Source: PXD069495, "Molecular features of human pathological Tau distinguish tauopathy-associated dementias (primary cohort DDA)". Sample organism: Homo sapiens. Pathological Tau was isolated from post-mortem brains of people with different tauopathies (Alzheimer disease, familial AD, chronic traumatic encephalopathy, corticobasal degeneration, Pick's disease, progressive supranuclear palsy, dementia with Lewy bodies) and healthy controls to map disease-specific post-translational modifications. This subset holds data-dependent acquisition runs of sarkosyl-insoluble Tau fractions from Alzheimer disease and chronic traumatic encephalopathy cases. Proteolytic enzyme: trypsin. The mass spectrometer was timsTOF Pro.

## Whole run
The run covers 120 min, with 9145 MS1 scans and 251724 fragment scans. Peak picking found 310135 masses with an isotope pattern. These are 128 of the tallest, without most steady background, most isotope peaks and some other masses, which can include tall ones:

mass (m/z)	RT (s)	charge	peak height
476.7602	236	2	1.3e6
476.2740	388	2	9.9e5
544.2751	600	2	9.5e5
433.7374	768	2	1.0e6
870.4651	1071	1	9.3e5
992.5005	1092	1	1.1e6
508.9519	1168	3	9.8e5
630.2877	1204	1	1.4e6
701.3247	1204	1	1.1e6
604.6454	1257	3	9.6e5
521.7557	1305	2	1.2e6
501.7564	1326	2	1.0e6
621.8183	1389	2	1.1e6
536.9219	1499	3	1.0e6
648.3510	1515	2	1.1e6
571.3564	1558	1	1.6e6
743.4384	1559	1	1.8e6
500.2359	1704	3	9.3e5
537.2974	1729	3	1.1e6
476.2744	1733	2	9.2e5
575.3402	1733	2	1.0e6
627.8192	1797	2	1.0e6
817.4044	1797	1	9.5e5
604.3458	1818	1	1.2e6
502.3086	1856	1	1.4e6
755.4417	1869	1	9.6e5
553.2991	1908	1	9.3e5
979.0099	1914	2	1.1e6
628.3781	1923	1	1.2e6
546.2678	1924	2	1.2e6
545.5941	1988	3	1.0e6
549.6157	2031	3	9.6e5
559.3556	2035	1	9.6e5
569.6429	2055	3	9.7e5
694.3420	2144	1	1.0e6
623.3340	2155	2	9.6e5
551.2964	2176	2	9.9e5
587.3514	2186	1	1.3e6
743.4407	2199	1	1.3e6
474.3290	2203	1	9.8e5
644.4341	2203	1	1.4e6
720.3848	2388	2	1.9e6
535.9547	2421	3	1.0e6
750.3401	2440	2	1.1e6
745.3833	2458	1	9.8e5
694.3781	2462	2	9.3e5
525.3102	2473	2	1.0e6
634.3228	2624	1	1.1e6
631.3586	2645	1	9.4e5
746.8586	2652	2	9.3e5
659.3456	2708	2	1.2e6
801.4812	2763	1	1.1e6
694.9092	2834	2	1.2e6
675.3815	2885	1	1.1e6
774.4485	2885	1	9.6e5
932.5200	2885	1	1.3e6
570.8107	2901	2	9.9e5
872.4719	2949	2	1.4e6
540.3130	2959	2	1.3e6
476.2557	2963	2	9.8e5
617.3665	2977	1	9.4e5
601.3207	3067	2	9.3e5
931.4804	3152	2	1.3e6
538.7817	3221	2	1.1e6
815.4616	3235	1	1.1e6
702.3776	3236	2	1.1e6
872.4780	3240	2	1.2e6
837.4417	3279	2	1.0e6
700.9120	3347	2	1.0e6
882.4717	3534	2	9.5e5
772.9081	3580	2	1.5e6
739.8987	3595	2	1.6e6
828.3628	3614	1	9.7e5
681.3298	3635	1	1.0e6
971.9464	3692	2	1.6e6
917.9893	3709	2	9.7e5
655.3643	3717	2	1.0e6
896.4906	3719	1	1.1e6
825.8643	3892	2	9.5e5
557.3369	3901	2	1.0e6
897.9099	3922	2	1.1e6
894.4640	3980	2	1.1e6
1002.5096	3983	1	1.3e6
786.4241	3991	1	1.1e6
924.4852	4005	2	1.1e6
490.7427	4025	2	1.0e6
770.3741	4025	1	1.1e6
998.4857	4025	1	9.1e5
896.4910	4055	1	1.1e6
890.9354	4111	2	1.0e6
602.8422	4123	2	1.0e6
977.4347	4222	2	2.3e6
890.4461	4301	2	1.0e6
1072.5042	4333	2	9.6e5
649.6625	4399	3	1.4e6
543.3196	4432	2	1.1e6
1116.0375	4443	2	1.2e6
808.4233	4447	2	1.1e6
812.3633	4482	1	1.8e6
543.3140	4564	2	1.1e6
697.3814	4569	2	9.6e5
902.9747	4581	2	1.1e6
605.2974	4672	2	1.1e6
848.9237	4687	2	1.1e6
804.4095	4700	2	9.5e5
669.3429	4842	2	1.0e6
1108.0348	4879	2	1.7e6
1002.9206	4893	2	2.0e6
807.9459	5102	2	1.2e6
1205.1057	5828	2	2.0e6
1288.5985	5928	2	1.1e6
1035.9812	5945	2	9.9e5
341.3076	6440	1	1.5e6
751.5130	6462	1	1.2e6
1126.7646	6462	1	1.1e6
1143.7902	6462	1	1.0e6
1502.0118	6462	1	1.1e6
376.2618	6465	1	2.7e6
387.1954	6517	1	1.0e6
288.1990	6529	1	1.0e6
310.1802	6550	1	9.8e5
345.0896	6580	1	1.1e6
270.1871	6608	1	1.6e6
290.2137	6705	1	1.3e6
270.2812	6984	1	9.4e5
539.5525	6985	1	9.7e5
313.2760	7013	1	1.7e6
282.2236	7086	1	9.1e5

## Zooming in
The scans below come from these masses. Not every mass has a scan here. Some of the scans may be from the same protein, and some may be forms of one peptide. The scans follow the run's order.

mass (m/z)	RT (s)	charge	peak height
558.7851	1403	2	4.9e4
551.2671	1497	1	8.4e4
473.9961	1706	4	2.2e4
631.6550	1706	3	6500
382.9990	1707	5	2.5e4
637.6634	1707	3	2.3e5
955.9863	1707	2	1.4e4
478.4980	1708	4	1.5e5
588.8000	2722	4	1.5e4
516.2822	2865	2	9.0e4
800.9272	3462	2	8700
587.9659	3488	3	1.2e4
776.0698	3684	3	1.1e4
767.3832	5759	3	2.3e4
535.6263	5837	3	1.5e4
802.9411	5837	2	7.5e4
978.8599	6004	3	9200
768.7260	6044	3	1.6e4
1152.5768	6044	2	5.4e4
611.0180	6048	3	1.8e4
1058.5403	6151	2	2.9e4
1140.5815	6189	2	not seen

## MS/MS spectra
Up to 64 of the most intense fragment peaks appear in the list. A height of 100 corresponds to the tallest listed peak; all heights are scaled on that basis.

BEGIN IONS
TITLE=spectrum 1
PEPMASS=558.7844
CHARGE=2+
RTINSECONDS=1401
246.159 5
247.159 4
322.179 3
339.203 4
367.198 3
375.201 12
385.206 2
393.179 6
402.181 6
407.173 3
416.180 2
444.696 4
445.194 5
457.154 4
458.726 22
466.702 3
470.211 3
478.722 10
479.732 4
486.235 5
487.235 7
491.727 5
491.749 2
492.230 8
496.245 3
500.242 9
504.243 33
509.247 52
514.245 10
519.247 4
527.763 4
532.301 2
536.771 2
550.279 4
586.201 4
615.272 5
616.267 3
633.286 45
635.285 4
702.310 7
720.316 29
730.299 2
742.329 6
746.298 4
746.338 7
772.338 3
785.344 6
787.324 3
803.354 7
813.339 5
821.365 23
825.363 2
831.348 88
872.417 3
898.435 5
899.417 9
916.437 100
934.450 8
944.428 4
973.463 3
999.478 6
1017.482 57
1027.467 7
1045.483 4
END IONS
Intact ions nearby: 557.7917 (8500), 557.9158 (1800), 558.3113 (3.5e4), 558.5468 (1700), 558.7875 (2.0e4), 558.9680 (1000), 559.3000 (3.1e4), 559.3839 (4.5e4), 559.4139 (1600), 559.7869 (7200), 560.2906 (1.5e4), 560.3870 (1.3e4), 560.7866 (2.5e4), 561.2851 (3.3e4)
Best candidate: no confident match

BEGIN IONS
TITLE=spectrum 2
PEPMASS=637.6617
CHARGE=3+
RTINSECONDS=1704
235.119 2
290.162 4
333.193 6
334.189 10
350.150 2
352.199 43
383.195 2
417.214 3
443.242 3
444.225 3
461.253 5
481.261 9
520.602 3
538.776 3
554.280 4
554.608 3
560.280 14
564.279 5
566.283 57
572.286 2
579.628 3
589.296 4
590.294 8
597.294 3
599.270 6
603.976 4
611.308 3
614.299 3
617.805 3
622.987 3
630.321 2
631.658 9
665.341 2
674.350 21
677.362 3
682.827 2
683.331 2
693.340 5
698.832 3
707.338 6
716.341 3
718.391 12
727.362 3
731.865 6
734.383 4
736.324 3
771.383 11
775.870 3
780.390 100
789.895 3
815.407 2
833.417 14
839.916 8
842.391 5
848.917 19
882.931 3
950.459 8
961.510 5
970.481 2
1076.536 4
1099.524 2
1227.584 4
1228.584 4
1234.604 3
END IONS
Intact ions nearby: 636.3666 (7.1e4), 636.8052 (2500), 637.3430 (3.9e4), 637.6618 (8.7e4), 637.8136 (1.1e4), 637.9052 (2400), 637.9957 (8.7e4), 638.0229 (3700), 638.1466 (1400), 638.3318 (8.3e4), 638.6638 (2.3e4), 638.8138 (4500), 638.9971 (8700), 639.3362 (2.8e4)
Best candidate: TLHPDLGTDKDKEQWK [confident]
Ions assigned:
235.119,HP internal
333.193,y2
334.189,b3-H2O
352.199,b3
383.195,PDLG internal
417.214,y6++
443.242,y3-H2O
444.225,y3-NH3
461.253,y3
481.261,y7++
538.776,y8++
564.279,b5
566.283,y14+++
572.286,y4-H2O
589.296,y9++
590.294,y4
597.294,b11++
599.270,PDLGTD internal
603.976,y15+++
617.805,y10++
631.658,p-H2O+++
665.341,y11-H2O++
674.350,y11++
677.362,b6
718.391,y5
731.865,y12++
734.383,b7
771.383,y13-H2O++
780.390,y13++
789.895,b14++
815.407,y6-H2O
833.417,y6
839.916,y14-H2O++
848.917,y14++
882.931,b15++
950.459,b9
961.510,y7
1076.536,y8
1234.604,y10

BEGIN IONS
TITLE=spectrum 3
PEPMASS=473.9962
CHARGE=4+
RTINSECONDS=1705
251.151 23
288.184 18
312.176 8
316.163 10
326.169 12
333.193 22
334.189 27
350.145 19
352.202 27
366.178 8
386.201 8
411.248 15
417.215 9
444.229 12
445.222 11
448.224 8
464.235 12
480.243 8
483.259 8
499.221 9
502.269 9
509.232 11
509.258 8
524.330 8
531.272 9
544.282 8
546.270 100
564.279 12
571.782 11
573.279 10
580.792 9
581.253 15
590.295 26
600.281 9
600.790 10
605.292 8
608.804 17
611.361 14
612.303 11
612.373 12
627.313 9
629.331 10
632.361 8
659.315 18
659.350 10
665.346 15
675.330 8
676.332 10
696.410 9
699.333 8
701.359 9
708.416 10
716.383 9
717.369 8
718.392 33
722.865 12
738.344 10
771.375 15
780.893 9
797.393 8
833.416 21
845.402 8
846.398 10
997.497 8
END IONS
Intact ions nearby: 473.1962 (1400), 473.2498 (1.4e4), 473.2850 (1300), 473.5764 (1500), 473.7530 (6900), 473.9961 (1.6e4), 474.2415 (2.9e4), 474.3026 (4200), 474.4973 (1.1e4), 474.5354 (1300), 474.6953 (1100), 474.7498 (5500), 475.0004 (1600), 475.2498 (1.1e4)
Compared with scan 2, the neutral mass is about 18.01 Da lighter. The peaks in common include that scan's b3, b5, y2, y4, y5, y6 and y6++. Shifted by that mass, divided by the ion's charge: scan 2's b14++ to 780.893, y10++ to 608.804, y11++ to 665.346, y12++ to 722.865, y13++ to 771.375.
Best candidate: TLHPDLGT(-h2o)DKDKEQWK [possible]; else TLHPDLGTD(-h2o)KDKEQWK [unlikely]
Ions assigned under the best match:
251.151,LH internal
316.163,y2-NH3
333.193,y2
334.189,b3-H2O
350.145,HPD internal
352.202,b3
417.215,y6++
444.229,y3-NH3
546.270,b5-H2O
564.279,b5
571.782,y9-NH3++
590.295,y4
600.281,y10-NH3++
608.804,y10++
659.350,b6-H2O
665.346,y11++
701.359,y5-NH3
716.383,b7-H2O
718.392,y5
722.865,y12++
771.375,y13++
780.893,b14++
833.416,y6

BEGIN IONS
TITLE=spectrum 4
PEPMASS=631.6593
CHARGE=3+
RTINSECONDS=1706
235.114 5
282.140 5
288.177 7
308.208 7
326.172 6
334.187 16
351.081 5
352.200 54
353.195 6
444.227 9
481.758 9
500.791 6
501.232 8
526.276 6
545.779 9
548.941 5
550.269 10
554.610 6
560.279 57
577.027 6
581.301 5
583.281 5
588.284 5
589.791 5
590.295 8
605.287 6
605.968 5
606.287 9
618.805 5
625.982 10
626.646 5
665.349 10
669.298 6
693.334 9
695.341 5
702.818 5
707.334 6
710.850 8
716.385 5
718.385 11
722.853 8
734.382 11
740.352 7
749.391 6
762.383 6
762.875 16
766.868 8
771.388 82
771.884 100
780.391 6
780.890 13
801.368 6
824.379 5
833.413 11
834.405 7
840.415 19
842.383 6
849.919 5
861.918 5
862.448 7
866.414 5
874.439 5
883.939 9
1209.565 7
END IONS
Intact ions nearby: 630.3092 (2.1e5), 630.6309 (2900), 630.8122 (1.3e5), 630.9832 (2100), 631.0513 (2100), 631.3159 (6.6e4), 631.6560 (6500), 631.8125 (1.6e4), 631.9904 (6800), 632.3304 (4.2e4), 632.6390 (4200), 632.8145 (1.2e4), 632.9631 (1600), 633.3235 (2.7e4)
Best candidate: TLHPDLGT(-h2o)DKDKEQWK [unlikely]; else TLHPDLGTD(-h2o)KDKEQWK [unlikely]
Ions assigned under the best match:
326.172,PDL internal
334.187,b3-H2O
352.200,b3
444.227,y3-NH3
501.232,DKEQ internal
560.279,y14+++
588.284,b11++
590.295,y4
625.982,p-NH3+++
665.349,y11++
716.385,b7-H2O
718.385,y5
722.853,y12++
734.382,b7
762.383,y13-H2O++
762.875,y13-NH3++
771.388,y13++
771.884,b14-H2O++
780.890,b14++
833.413,y6

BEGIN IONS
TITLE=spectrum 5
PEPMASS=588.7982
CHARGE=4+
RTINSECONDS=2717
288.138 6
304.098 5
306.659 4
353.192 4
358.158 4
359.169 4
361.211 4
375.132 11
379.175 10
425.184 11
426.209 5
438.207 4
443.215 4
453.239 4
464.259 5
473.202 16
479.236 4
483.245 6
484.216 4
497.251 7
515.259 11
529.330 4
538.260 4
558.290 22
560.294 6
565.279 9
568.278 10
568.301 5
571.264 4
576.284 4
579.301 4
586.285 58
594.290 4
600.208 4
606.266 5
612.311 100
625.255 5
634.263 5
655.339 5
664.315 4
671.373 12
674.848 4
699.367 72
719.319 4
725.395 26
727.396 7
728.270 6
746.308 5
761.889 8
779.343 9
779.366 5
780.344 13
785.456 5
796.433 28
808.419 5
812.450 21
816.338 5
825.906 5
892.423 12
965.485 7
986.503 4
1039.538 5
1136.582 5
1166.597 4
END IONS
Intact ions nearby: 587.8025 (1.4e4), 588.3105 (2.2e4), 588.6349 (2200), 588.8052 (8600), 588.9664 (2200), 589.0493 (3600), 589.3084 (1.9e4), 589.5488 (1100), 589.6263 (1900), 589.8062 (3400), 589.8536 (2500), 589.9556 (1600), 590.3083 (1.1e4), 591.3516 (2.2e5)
Best candidate: KDDGGIIIC(pam)EAQNQALPSGHSK [probable]
Ions assigned:
288.138,IC(pam) internal
304.098,C(pam)E internal
306.659,y6++
353.192,y3-H2O
375.132,C(pam)EA internal
379.175,PSGH internal
473.202,b5
497.251,y5-H2O
515.259,y5
558.290,a6
568.278,b6-H2O
586.285,b6
612.311,y6
671.373,a7
699.367,b7
725.395,y7
796.433,y8
812.450,b8
986.503,b9
1166.597,y11

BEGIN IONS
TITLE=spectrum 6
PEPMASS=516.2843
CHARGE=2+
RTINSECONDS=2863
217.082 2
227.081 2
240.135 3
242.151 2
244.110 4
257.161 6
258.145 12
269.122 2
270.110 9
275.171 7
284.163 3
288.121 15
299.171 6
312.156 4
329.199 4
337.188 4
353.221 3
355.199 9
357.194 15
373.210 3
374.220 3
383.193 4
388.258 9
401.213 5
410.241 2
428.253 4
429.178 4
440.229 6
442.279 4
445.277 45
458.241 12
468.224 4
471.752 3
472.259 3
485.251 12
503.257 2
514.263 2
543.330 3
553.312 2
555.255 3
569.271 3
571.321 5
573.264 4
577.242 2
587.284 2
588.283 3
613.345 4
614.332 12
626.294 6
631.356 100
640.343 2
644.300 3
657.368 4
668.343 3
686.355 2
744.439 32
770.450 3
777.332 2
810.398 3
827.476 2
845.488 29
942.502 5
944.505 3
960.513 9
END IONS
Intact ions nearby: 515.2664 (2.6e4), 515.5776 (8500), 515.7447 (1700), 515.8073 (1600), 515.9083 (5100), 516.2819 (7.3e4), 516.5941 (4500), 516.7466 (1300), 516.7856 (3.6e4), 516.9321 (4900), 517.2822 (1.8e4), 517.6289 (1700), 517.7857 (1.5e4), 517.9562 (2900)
Best candidate: ADTLWGIQK [confident]
Ions assigned:
217.082,DT internal
242.151,IQ internal
244.110,WG internal
257.161,y2-H2O
258.145,y2-NH3
270.110,b3-H2O
275.171,y2
288.121,b3
299.171,GIQ internal
357.194,LWG internal
383.193,b4-H2O
388.258,y3
428.253,y4-NH3
445.277,y4
458.241,TLWG internal
471.752,y8-H2O++
485.251,WGIQ internal
569.271,b5-H2O
587.284,b5
614.332,y5-NH3
626.294,b6-H2O
631.356,y5
644.300,b6
744.439,y6
827.476,y7-H2O
845.488,y7
942.502,y8-H2O
960.513,y8

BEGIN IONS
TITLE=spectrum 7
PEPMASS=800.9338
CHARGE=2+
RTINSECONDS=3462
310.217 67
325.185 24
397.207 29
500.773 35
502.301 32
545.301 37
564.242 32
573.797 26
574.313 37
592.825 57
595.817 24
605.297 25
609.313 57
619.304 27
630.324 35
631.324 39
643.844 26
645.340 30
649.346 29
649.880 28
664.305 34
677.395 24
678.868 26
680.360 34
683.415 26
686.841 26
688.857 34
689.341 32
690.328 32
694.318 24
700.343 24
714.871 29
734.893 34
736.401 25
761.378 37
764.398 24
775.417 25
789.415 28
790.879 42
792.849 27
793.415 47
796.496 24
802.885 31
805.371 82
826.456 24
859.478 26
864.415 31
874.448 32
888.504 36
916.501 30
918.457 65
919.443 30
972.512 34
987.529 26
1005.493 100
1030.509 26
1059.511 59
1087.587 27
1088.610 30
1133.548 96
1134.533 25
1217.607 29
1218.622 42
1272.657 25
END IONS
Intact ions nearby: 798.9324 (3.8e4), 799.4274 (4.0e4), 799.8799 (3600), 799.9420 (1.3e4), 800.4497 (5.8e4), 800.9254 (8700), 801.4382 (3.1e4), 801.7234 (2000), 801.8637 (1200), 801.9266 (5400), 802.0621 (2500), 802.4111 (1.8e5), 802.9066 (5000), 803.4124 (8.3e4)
Best candidate: LLLQQSIGETN(deam)VER [likely]
Ions assigned:
619.304,y5
683.415,b6
796.496,b7
805.371,y7
918.457,y8
1005.493,y9
1133.548,y10

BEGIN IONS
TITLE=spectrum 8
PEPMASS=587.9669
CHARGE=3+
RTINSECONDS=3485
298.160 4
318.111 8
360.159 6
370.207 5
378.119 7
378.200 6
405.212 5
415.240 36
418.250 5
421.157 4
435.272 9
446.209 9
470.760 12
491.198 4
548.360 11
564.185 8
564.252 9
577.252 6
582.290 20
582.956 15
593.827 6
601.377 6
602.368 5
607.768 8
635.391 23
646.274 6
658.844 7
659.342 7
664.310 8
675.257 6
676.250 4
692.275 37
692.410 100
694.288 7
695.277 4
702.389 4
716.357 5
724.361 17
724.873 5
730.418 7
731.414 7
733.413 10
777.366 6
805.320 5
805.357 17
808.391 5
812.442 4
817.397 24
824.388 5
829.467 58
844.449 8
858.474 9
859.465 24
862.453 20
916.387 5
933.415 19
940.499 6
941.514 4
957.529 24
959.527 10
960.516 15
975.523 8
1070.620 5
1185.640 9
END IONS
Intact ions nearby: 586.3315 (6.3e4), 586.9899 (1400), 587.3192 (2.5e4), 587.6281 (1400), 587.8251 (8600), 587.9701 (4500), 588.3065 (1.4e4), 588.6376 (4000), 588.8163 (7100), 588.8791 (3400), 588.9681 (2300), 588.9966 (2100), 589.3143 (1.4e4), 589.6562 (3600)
Best candidate: KGEMMDLQHGSLFLR [confident]
Ions assigned:
318.111,GEM internal
360.159,MDL internal
405.212,GSLF internal
415.240,y7++
418.250,y3-NH3
435.272,y3
446.209,b4
470.760,y8-NH3++
491.198,MMDL internal
548.360,y4
564.252,b10++
577.252,b5
582.290,p-NH3+++
607.768,b11++
635.391,y5
658.844,y11++
659.342,y11++ 13C
664.310,b12++
675.257,b6-NH3
692.275,b6
692.410,y6
724.361,y12++
777.366,a7
805.357,b7
808.391,y14-H2O++
812.442,y7-NH3
817.397,y14++
829.467,y7
916.387,b8-NH3
933.415,b8
940.499,y8-NH3
957.529,y8
1070.620,y9
1185.640,y10

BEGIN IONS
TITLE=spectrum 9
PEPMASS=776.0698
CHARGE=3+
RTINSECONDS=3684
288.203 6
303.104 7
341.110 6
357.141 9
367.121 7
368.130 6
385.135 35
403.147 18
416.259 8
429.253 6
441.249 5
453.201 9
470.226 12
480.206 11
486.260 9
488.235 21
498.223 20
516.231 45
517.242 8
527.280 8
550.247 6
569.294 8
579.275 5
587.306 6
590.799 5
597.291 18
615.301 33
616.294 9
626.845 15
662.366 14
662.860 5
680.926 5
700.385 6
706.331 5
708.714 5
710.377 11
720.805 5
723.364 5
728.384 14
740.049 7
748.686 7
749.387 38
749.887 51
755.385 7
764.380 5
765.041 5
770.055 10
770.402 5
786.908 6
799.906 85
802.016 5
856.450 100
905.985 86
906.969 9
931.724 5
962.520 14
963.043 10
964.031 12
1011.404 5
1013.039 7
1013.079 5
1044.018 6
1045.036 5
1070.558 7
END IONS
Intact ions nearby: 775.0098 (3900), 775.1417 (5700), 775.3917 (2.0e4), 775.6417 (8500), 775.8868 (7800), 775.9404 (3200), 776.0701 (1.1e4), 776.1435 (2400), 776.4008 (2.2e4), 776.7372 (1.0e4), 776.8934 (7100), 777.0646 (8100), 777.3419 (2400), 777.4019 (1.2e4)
Best candidate: EGDTLVLTC(pam)AVTGNPRPN(deam)QIR [likely]; else EGDTLVLTC(pam)AVTGNPRPNQ(deam)IR [unlikely]; else EGDTLVLTC(pam)AVTGN(deam)PRPNQIR [unlikely]
Ions assigned under the best match:
288.203,y2
385.135,b4-H2O
403.147,b4
416.259,y3
441.249,y7++
488.235,a5
498.223,b5-H2O
516.231,b5
587.306,a6
597.291,b6-H2O
615.301,b6
626.845,y11++
662.366,y12++
700.385,a7
710.377,b7-H2O
728.384,b7
749.387,y13++
749.887,y13++ 13C
770.055,p-H2O+++
770.402,p-NH3+++
799.906,y14++
856.450,y15++
905.985,y16++
962.520,y17++
1013.039,y18++
1070.558,y19++

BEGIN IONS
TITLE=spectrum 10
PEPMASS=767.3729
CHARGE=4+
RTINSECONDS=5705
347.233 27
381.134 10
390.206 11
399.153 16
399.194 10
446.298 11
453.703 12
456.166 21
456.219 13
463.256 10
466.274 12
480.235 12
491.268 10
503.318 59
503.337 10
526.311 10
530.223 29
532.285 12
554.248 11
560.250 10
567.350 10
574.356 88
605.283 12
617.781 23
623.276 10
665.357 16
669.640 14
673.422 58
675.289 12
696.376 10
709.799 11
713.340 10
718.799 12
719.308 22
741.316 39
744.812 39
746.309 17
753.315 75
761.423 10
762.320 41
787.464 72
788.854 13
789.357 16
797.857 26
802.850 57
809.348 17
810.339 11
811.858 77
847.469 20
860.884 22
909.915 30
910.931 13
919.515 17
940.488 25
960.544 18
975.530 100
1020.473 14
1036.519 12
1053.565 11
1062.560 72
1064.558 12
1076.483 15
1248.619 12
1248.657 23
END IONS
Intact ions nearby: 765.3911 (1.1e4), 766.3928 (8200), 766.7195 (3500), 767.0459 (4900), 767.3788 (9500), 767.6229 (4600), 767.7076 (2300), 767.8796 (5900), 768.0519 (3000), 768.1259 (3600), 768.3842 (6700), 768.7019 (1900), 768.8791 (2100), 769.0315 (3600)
Best candidate: SC(pam)HGWVLGEHGDSSVPVWSGMNVAGVSLK [confident]
Ions assigned:
347.233,y3
381.134,b3-H2O
446.298,y4
456.166,b4
456.219,b8++
480.235,HGWV internal
503.318,y5
574.356,y6
617.781,b11++
665.357,y13-H2O++
673.422,y7
675.289,b12++
709.799,b13-H2O++
718.799,b13++
741.316,b6
753.315,b14-H2O++
762.320,b14++
787.464,y8
802.850,b15-H2O++
811.858,b15++
909.915,b17++
975.530,y10
1062.560,y11
1248.657,y12

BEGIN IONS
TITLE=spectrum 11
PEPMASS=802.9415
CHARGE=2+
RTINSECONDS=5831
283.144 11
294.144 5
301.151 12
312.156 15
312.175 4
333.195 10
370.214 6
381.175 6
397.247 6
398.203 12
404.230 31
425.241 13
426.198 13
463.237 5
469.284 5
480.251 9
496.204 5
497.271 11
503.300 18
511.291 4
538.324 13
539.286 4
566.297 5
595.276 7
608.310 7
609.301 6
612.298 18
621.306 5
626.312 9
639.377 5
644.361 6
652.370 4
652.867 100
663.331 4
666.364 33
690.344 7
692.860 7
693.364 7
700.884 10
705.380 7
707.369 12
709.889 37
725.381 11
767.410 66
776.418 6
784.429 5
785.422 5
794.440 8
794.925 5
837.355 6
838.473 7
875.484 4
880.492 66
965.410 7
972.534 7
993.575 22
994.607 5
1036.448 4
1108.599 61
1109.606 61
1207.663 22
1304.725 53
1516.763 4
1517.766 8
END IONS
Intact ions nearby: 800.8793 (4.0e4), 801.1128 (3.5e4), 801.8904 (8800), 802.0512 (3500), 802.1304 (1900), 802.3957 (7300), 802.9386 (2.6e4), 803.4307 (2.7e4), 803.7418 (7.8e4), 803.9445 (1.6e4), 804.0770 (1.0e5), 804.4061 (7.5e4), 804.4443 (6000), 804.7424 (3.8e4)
Best candidate: VSNPVDILTYVAWK [confident]
Ions assigned:
283.144,b3-H2O
301.151,b3
312.156,PVD internal
333.195,y2
381.175,b4-NH3
398.203,b4
404.230,y3
425.241,PVDI internal
426.198,NPVD internal
480.251,b5-NH3
497.271,b5
503.300,y4
538.324,PVDIL internal
595.276,b6-NH3
612.298,b6
644.361,y11-NH3++
652.867,y11++
666.364,y5
700.884,y12-H2O++
707.369,b7-H2O
709.889,y12++
725.381,b7
767.410,y6
838.473,b8
880.492,y7
993.575,y8
1108.599,y9
1109.606,y9 13C
1207.663,y10
1304.725,y11

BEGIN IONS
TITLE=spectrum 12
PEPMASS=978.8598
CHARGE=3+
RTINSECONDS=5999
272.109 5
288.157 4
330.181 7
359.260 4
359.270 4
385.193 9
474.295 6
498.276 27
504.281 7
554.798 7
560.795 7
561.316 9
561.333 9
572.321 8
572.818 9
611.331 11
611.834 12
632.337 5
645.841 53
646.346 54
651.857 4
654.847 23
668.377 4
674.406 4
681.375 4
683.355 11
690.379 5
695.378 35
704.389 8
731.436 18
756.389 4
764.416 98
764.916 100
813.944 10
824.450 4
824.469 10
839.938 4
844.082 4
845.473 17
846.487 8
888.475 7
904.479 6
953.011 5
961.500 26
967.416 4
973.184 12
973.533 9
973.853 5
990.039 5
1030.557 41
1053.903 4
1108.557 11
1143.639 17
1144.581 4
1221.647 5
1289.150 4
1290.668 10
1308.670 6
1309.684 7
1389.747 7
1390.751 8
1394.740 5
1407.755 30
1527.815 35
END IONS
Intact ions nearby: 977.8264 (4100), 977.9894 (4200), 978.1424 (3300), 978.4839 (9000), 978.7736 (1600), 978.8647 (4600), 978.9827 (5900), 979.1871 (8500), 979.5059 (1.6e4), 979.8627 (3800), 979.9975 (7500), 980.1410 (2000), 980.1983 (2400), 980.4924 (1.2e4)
Best candidate: GLYGIKDDVFLSVPC(pam)ILGQNGISDLVK [confident]
Ions assigned:
272.109,PC(pam) internal
359.270,y3
385.193,PC(pam)I internal
474.295,y4
498.276,PC(pam)IL internal
504.281,b5
554.798,b10++
561.316,y5
572.321,y11++
572.818,y11++ 13C
611.331,b11++
611.834,b11++ 13C
645.841,b12-H2O++
646.346,b12-H2O++ 13C
654.847,b12++
674.406,y6
683.355,PC(pam)ILGQ internal
695.378,b13-H2O++
704.389,b13++
731.436,y7
764.416,y14++
764.916,y14++ 13C
813.944,y15++
839.938,b15++
845.473,y8
953.011,b17++
961.500,b9
973.184,p-NH3+++
973.533,y9
1030.557,y10
1108.557,b10
1143.639,y11
1221.647,b11
1290.668,b12-H2O
1308.670,b12
1309.684,b12 13C
1389.747,b13-H2O
1390.751,b13-NH3
1394.740,b26++
1407.755,b13
1527.815,y14

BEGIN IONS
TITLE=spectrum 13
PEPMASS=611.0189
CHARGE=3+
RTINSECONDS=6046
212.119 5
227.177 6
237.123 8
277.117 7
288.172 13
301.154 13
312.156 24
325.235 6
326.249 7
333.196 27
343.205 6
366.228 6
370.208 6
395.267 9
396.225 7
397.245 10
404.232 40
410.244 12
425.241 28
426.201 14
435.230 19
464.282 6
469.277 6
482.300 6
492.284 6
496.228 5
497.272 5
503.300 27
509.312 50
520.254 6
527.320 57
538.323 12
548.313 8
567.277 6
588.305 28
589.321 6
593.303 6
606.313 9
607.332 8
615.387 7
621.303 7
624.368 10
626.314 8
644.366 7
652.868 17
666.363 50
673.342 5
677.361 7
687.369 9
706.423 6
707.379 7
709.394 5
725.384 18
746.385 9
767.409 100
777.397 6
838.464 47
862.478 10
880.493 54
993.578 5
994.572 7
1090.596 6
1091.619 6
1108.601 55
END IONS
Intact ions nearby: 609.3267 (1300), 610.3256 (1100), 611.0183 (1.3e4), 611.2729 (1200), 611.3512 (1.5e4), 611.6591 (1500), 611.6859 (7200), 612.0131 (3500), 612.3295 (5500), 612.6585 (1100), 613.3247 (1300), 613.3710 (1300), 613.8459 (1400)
Against scan 11, this peptide measures about 226.17 Da heavier. Recurring here: scan 11's y3, y4, y5, y6, y7, y8, y9 and y11++. Shifted by that mass: scan 11's b3 to 527.320 (b5 here), b4 to 624.368 (b6 here), b6 to 838.464 (b8 here).
Best candidate: LIVSNPVDILTYVAWK [likely]; else IIVSNPVDILTYVAWK [unlikely]
Ions assigned under the best match:
227.177,b2
301.154,VSN internal
312.156,PVD internal
326.249,b3
333.196,y2
395.267,b4-H2O
404.232,y3
425.241,PVDI internal
426.201,NPVD internal
503.300,y4
509.312,b5-H2O
520.254,YVAW internal
527.320,b5
538.323,PVDIL internal
624.368,b6
652.868,y11++
666.363,y5
706.423,b7-NH3
767.409,y6
838.464,b8
862.478,y7-H2O
880.493,y7
993.578,y8
1090.596,y9-H2O
1108.601,y9

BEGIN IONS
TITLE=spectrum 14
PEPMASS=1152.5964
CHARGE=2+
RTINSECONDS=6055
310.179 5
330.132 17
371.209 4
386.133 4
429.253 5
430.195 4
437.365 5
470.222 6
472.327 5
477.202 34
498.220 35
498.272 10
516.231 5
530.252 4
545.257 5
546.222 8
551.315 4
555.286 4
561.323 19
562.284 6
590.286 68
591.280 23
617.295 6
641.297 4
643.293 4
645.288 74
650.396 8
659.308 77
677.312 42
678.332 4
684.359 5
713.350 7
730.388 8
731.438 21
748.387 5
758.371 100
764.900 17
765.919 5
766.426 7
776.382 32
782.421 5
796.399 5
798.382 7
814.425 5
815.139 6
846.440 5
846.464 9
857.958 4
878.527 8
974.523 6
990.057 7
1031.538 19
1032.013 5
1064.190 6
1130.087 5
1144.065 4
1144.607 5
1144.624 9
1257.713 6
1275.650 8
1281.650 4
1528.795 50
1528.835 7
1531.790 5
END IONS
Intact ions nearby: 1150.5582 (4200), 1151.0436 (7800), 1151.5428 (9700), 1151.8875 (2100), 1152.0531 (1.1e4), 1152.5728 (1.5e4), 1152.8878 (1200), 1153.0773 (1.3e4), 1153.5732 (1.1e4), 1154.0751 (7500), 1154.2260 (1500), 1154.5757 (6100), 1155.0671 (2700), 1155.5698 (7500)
Best candidate: DDVFLSVPC(pam)ILGQN(deam)GISDLVK [confident]
Ions assigned:
330.132,b3
477.202,b4
498.272,PC(pam)IL internal
561.323,y5
590.286,b5
659.308,b6-H2O
677.312,b6
731.438,y7
748.387,a7
758.371,b7-H2O
764.900,y14++
776.382,b7
814.425,y15++
846.464,y8
857.958,y16++
974.523,y9
1031.538,y10
1144.065,p-NH3++
1144.624,y11
1257.713,y12
1528.795,y14

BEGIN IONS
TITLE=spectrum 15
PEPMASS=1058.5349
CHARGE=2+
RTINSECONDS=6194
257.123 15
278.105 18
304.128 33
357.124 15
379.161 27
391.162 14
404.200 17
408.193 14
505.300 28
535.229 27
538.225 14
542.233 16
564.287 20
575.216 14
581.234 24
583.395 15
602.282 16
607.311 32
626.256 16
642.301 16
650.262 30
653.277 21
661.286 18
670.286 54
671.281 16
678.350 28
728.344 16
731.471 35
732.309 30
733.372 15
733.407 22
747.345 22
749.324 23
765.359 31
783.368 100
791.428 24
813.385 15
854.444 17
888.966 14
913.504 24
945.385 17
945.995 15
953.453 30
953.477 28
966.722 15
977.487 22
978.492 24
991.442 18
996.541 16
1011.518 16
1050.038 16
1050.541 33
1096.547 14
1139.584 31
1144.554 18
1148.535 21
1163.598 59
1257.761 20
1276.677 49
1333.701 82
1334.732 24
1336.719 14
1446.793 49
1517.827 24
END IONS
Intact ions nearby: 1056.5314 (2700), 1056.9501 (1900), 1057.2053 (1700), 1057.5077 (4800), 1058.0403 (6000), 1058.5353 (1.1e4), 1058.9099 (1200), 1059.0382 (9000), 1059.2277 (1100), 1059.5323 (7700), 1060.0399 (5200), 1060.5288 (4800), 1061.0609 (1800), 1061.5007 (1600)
Best candidate: GYTSW(kyn)AIGLSVADLAESIMK [probable]
Ions assigned:
304.128,b3-H2O
379.161,TSW(kyn) internal
391.162,b4-H2O
581.234,b5-H2O
607.311,y5
670.286,b6
678.350,y6
765.359,b7-H2O
783.368,b7
791.428,y7
854.444,y16++
888.966,y17-H2O++
953.477,b9
977.487,y9
978.492,y9 13C
1050.038,p-NH3++
1050.541,p-NH3++ 13C
1139.584,b11
1163.598,y11
1276.677,y12
1333.701,y13
1446.793,y14
1517.827,y15

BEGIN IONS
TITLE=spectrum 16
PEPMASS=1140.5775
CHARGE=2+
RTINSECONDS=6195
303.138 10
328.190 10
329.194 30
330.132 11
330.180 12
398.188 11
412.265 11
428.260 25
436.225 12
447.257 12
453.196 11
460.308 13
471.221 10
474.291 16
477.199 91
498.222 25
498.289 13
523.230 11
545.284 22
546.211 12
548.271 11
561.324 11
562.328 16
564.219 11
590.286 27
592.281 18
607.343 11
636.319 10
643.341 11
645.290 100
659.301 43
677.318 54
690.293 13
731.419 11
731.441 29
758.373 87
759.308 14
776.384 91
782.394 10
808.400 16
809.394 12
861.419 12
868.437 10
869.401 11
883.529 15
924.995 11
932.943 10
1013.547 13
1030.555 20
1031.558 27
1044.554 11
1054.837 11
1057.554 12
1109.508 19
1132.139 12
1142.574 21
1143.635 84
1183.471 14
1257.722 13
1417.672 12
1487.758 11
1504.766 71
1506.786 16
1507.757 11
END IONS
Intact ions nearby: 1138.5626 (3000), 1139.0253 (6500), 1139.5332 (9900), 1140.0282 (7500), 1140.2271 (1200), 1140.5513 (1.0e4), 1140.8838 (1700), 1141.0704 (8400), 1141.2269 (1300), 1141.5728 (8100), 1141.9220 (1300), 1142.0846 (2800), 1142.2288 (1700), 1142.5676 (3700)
Against scan 14, the neutral mass is about 24.04 Da lighter. Shared peaks include scan 14's b3, b4, b5, b6, b7 and y5. Shifted by that mass: scan 14's y14 to 1504.766.
Best candidate: DDVFLSVPC(triox)ILGQNGISDLVK [probable]
Ions assigned:
328.190,DLV internal
330.132,b3
474.291,y4
477.199,b4
561.324,y5
590.286,b5
659.301,b6-H2O
677.318,b6
731.419,y7
758.373,b7-H2O
776.384,b7
1030.555,y10
1143.635,y11
1417.672,b13-H2O
1487.758,y14-NH3
1504.766,y14

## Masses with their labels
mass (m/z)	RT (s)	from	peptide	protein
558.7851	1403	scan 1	not assigned	-
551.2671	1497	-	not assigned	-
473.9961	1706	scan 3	TLHPDLGT(-h2o)DKDKEQWK (site uncertain)	LDHA
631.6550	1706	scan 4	TLHPDLGT(-h2o)DKDKEQWK (only a guess)	LDHA, if the peptide is right
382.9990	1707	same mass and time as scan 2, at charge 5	TLHPDLGTDKDKEQWK	LDHA
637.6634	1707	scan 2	TLHPDLGTDKDKEQWK	LDHA
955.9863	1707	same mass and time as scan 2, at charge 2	TLHPDLGTDKDKEQWK	LDHA
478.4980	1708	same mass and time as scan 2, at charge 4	TLHPDLGTDKDKEQWK	LDHA
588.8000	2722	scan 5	KDDGGIIIC(pam)EAQNQALPSGHSK	CADM4
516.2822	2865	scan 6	ADTLWGIQK	LDHA
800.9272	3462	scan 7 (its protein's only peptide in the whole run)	LLLQQSIGETN(deam)VER (uncertain)	ZCCHC10, if the peptide is right (rests on one peptide)
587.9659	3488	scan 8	KGEMMDLQHGSLFLR	LDHA
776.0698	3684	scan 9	EGDTLVLTC(pam)AVTGNPRPN(deam)QIR (site uncertain)	CADM4
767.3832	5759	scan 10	SC(pam)HGWVLGEHGDSSVPVWSGMNVAGVSLK	LDHA
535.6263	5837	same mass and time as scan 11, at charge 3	VSNPVDILTYVAWK	LDHA (or a close relative)
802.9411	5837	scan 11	VSNPVDILTYVAWK	LDHA (or a close relative)
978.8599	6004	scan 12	GLYGIKDDVFLSVPC(pam)ILGQNGISDLVK	LDHA
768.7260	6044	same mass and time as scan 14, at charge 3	DDVFLSVPC(pam)ILGQN(deam)GISDLVK	LDHA
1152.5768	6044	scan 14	DDVFLSVPC(pam)ILGQN(deam)GISDLVK	LDHA
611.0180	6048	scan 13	LIVSNPVDILTYVAWK (I or L uncertain)	LDHA (or a close relative)
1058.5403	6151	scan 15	GYTSW(kyn)AIGLSVADLAESIMK	LDHA
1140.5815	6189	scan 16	DDVFLSVPC(triox)ILGQNGISDLVK	LDHA

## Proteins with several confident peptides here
- Scans 2, 3, 6, 8, 10, 11, 12, 13, 14, 15 and 16: 9 peptides of L-lactate dehydrogenase A chain (LDHA, P00338). These scans cover residues 59-73, 134-149, 184-228, 246-265, 279-305 and 320-328 of its 332 residues. 2 of the peptides could also come from a close relative. Scan 4 may belong here too.
- Scans 5 and 9: 2 peptides of Cell adhesion molecule 4 (CADM4, Q8NFZ8). These scans cover residues 191-212 and 237-257 of its 388 residues.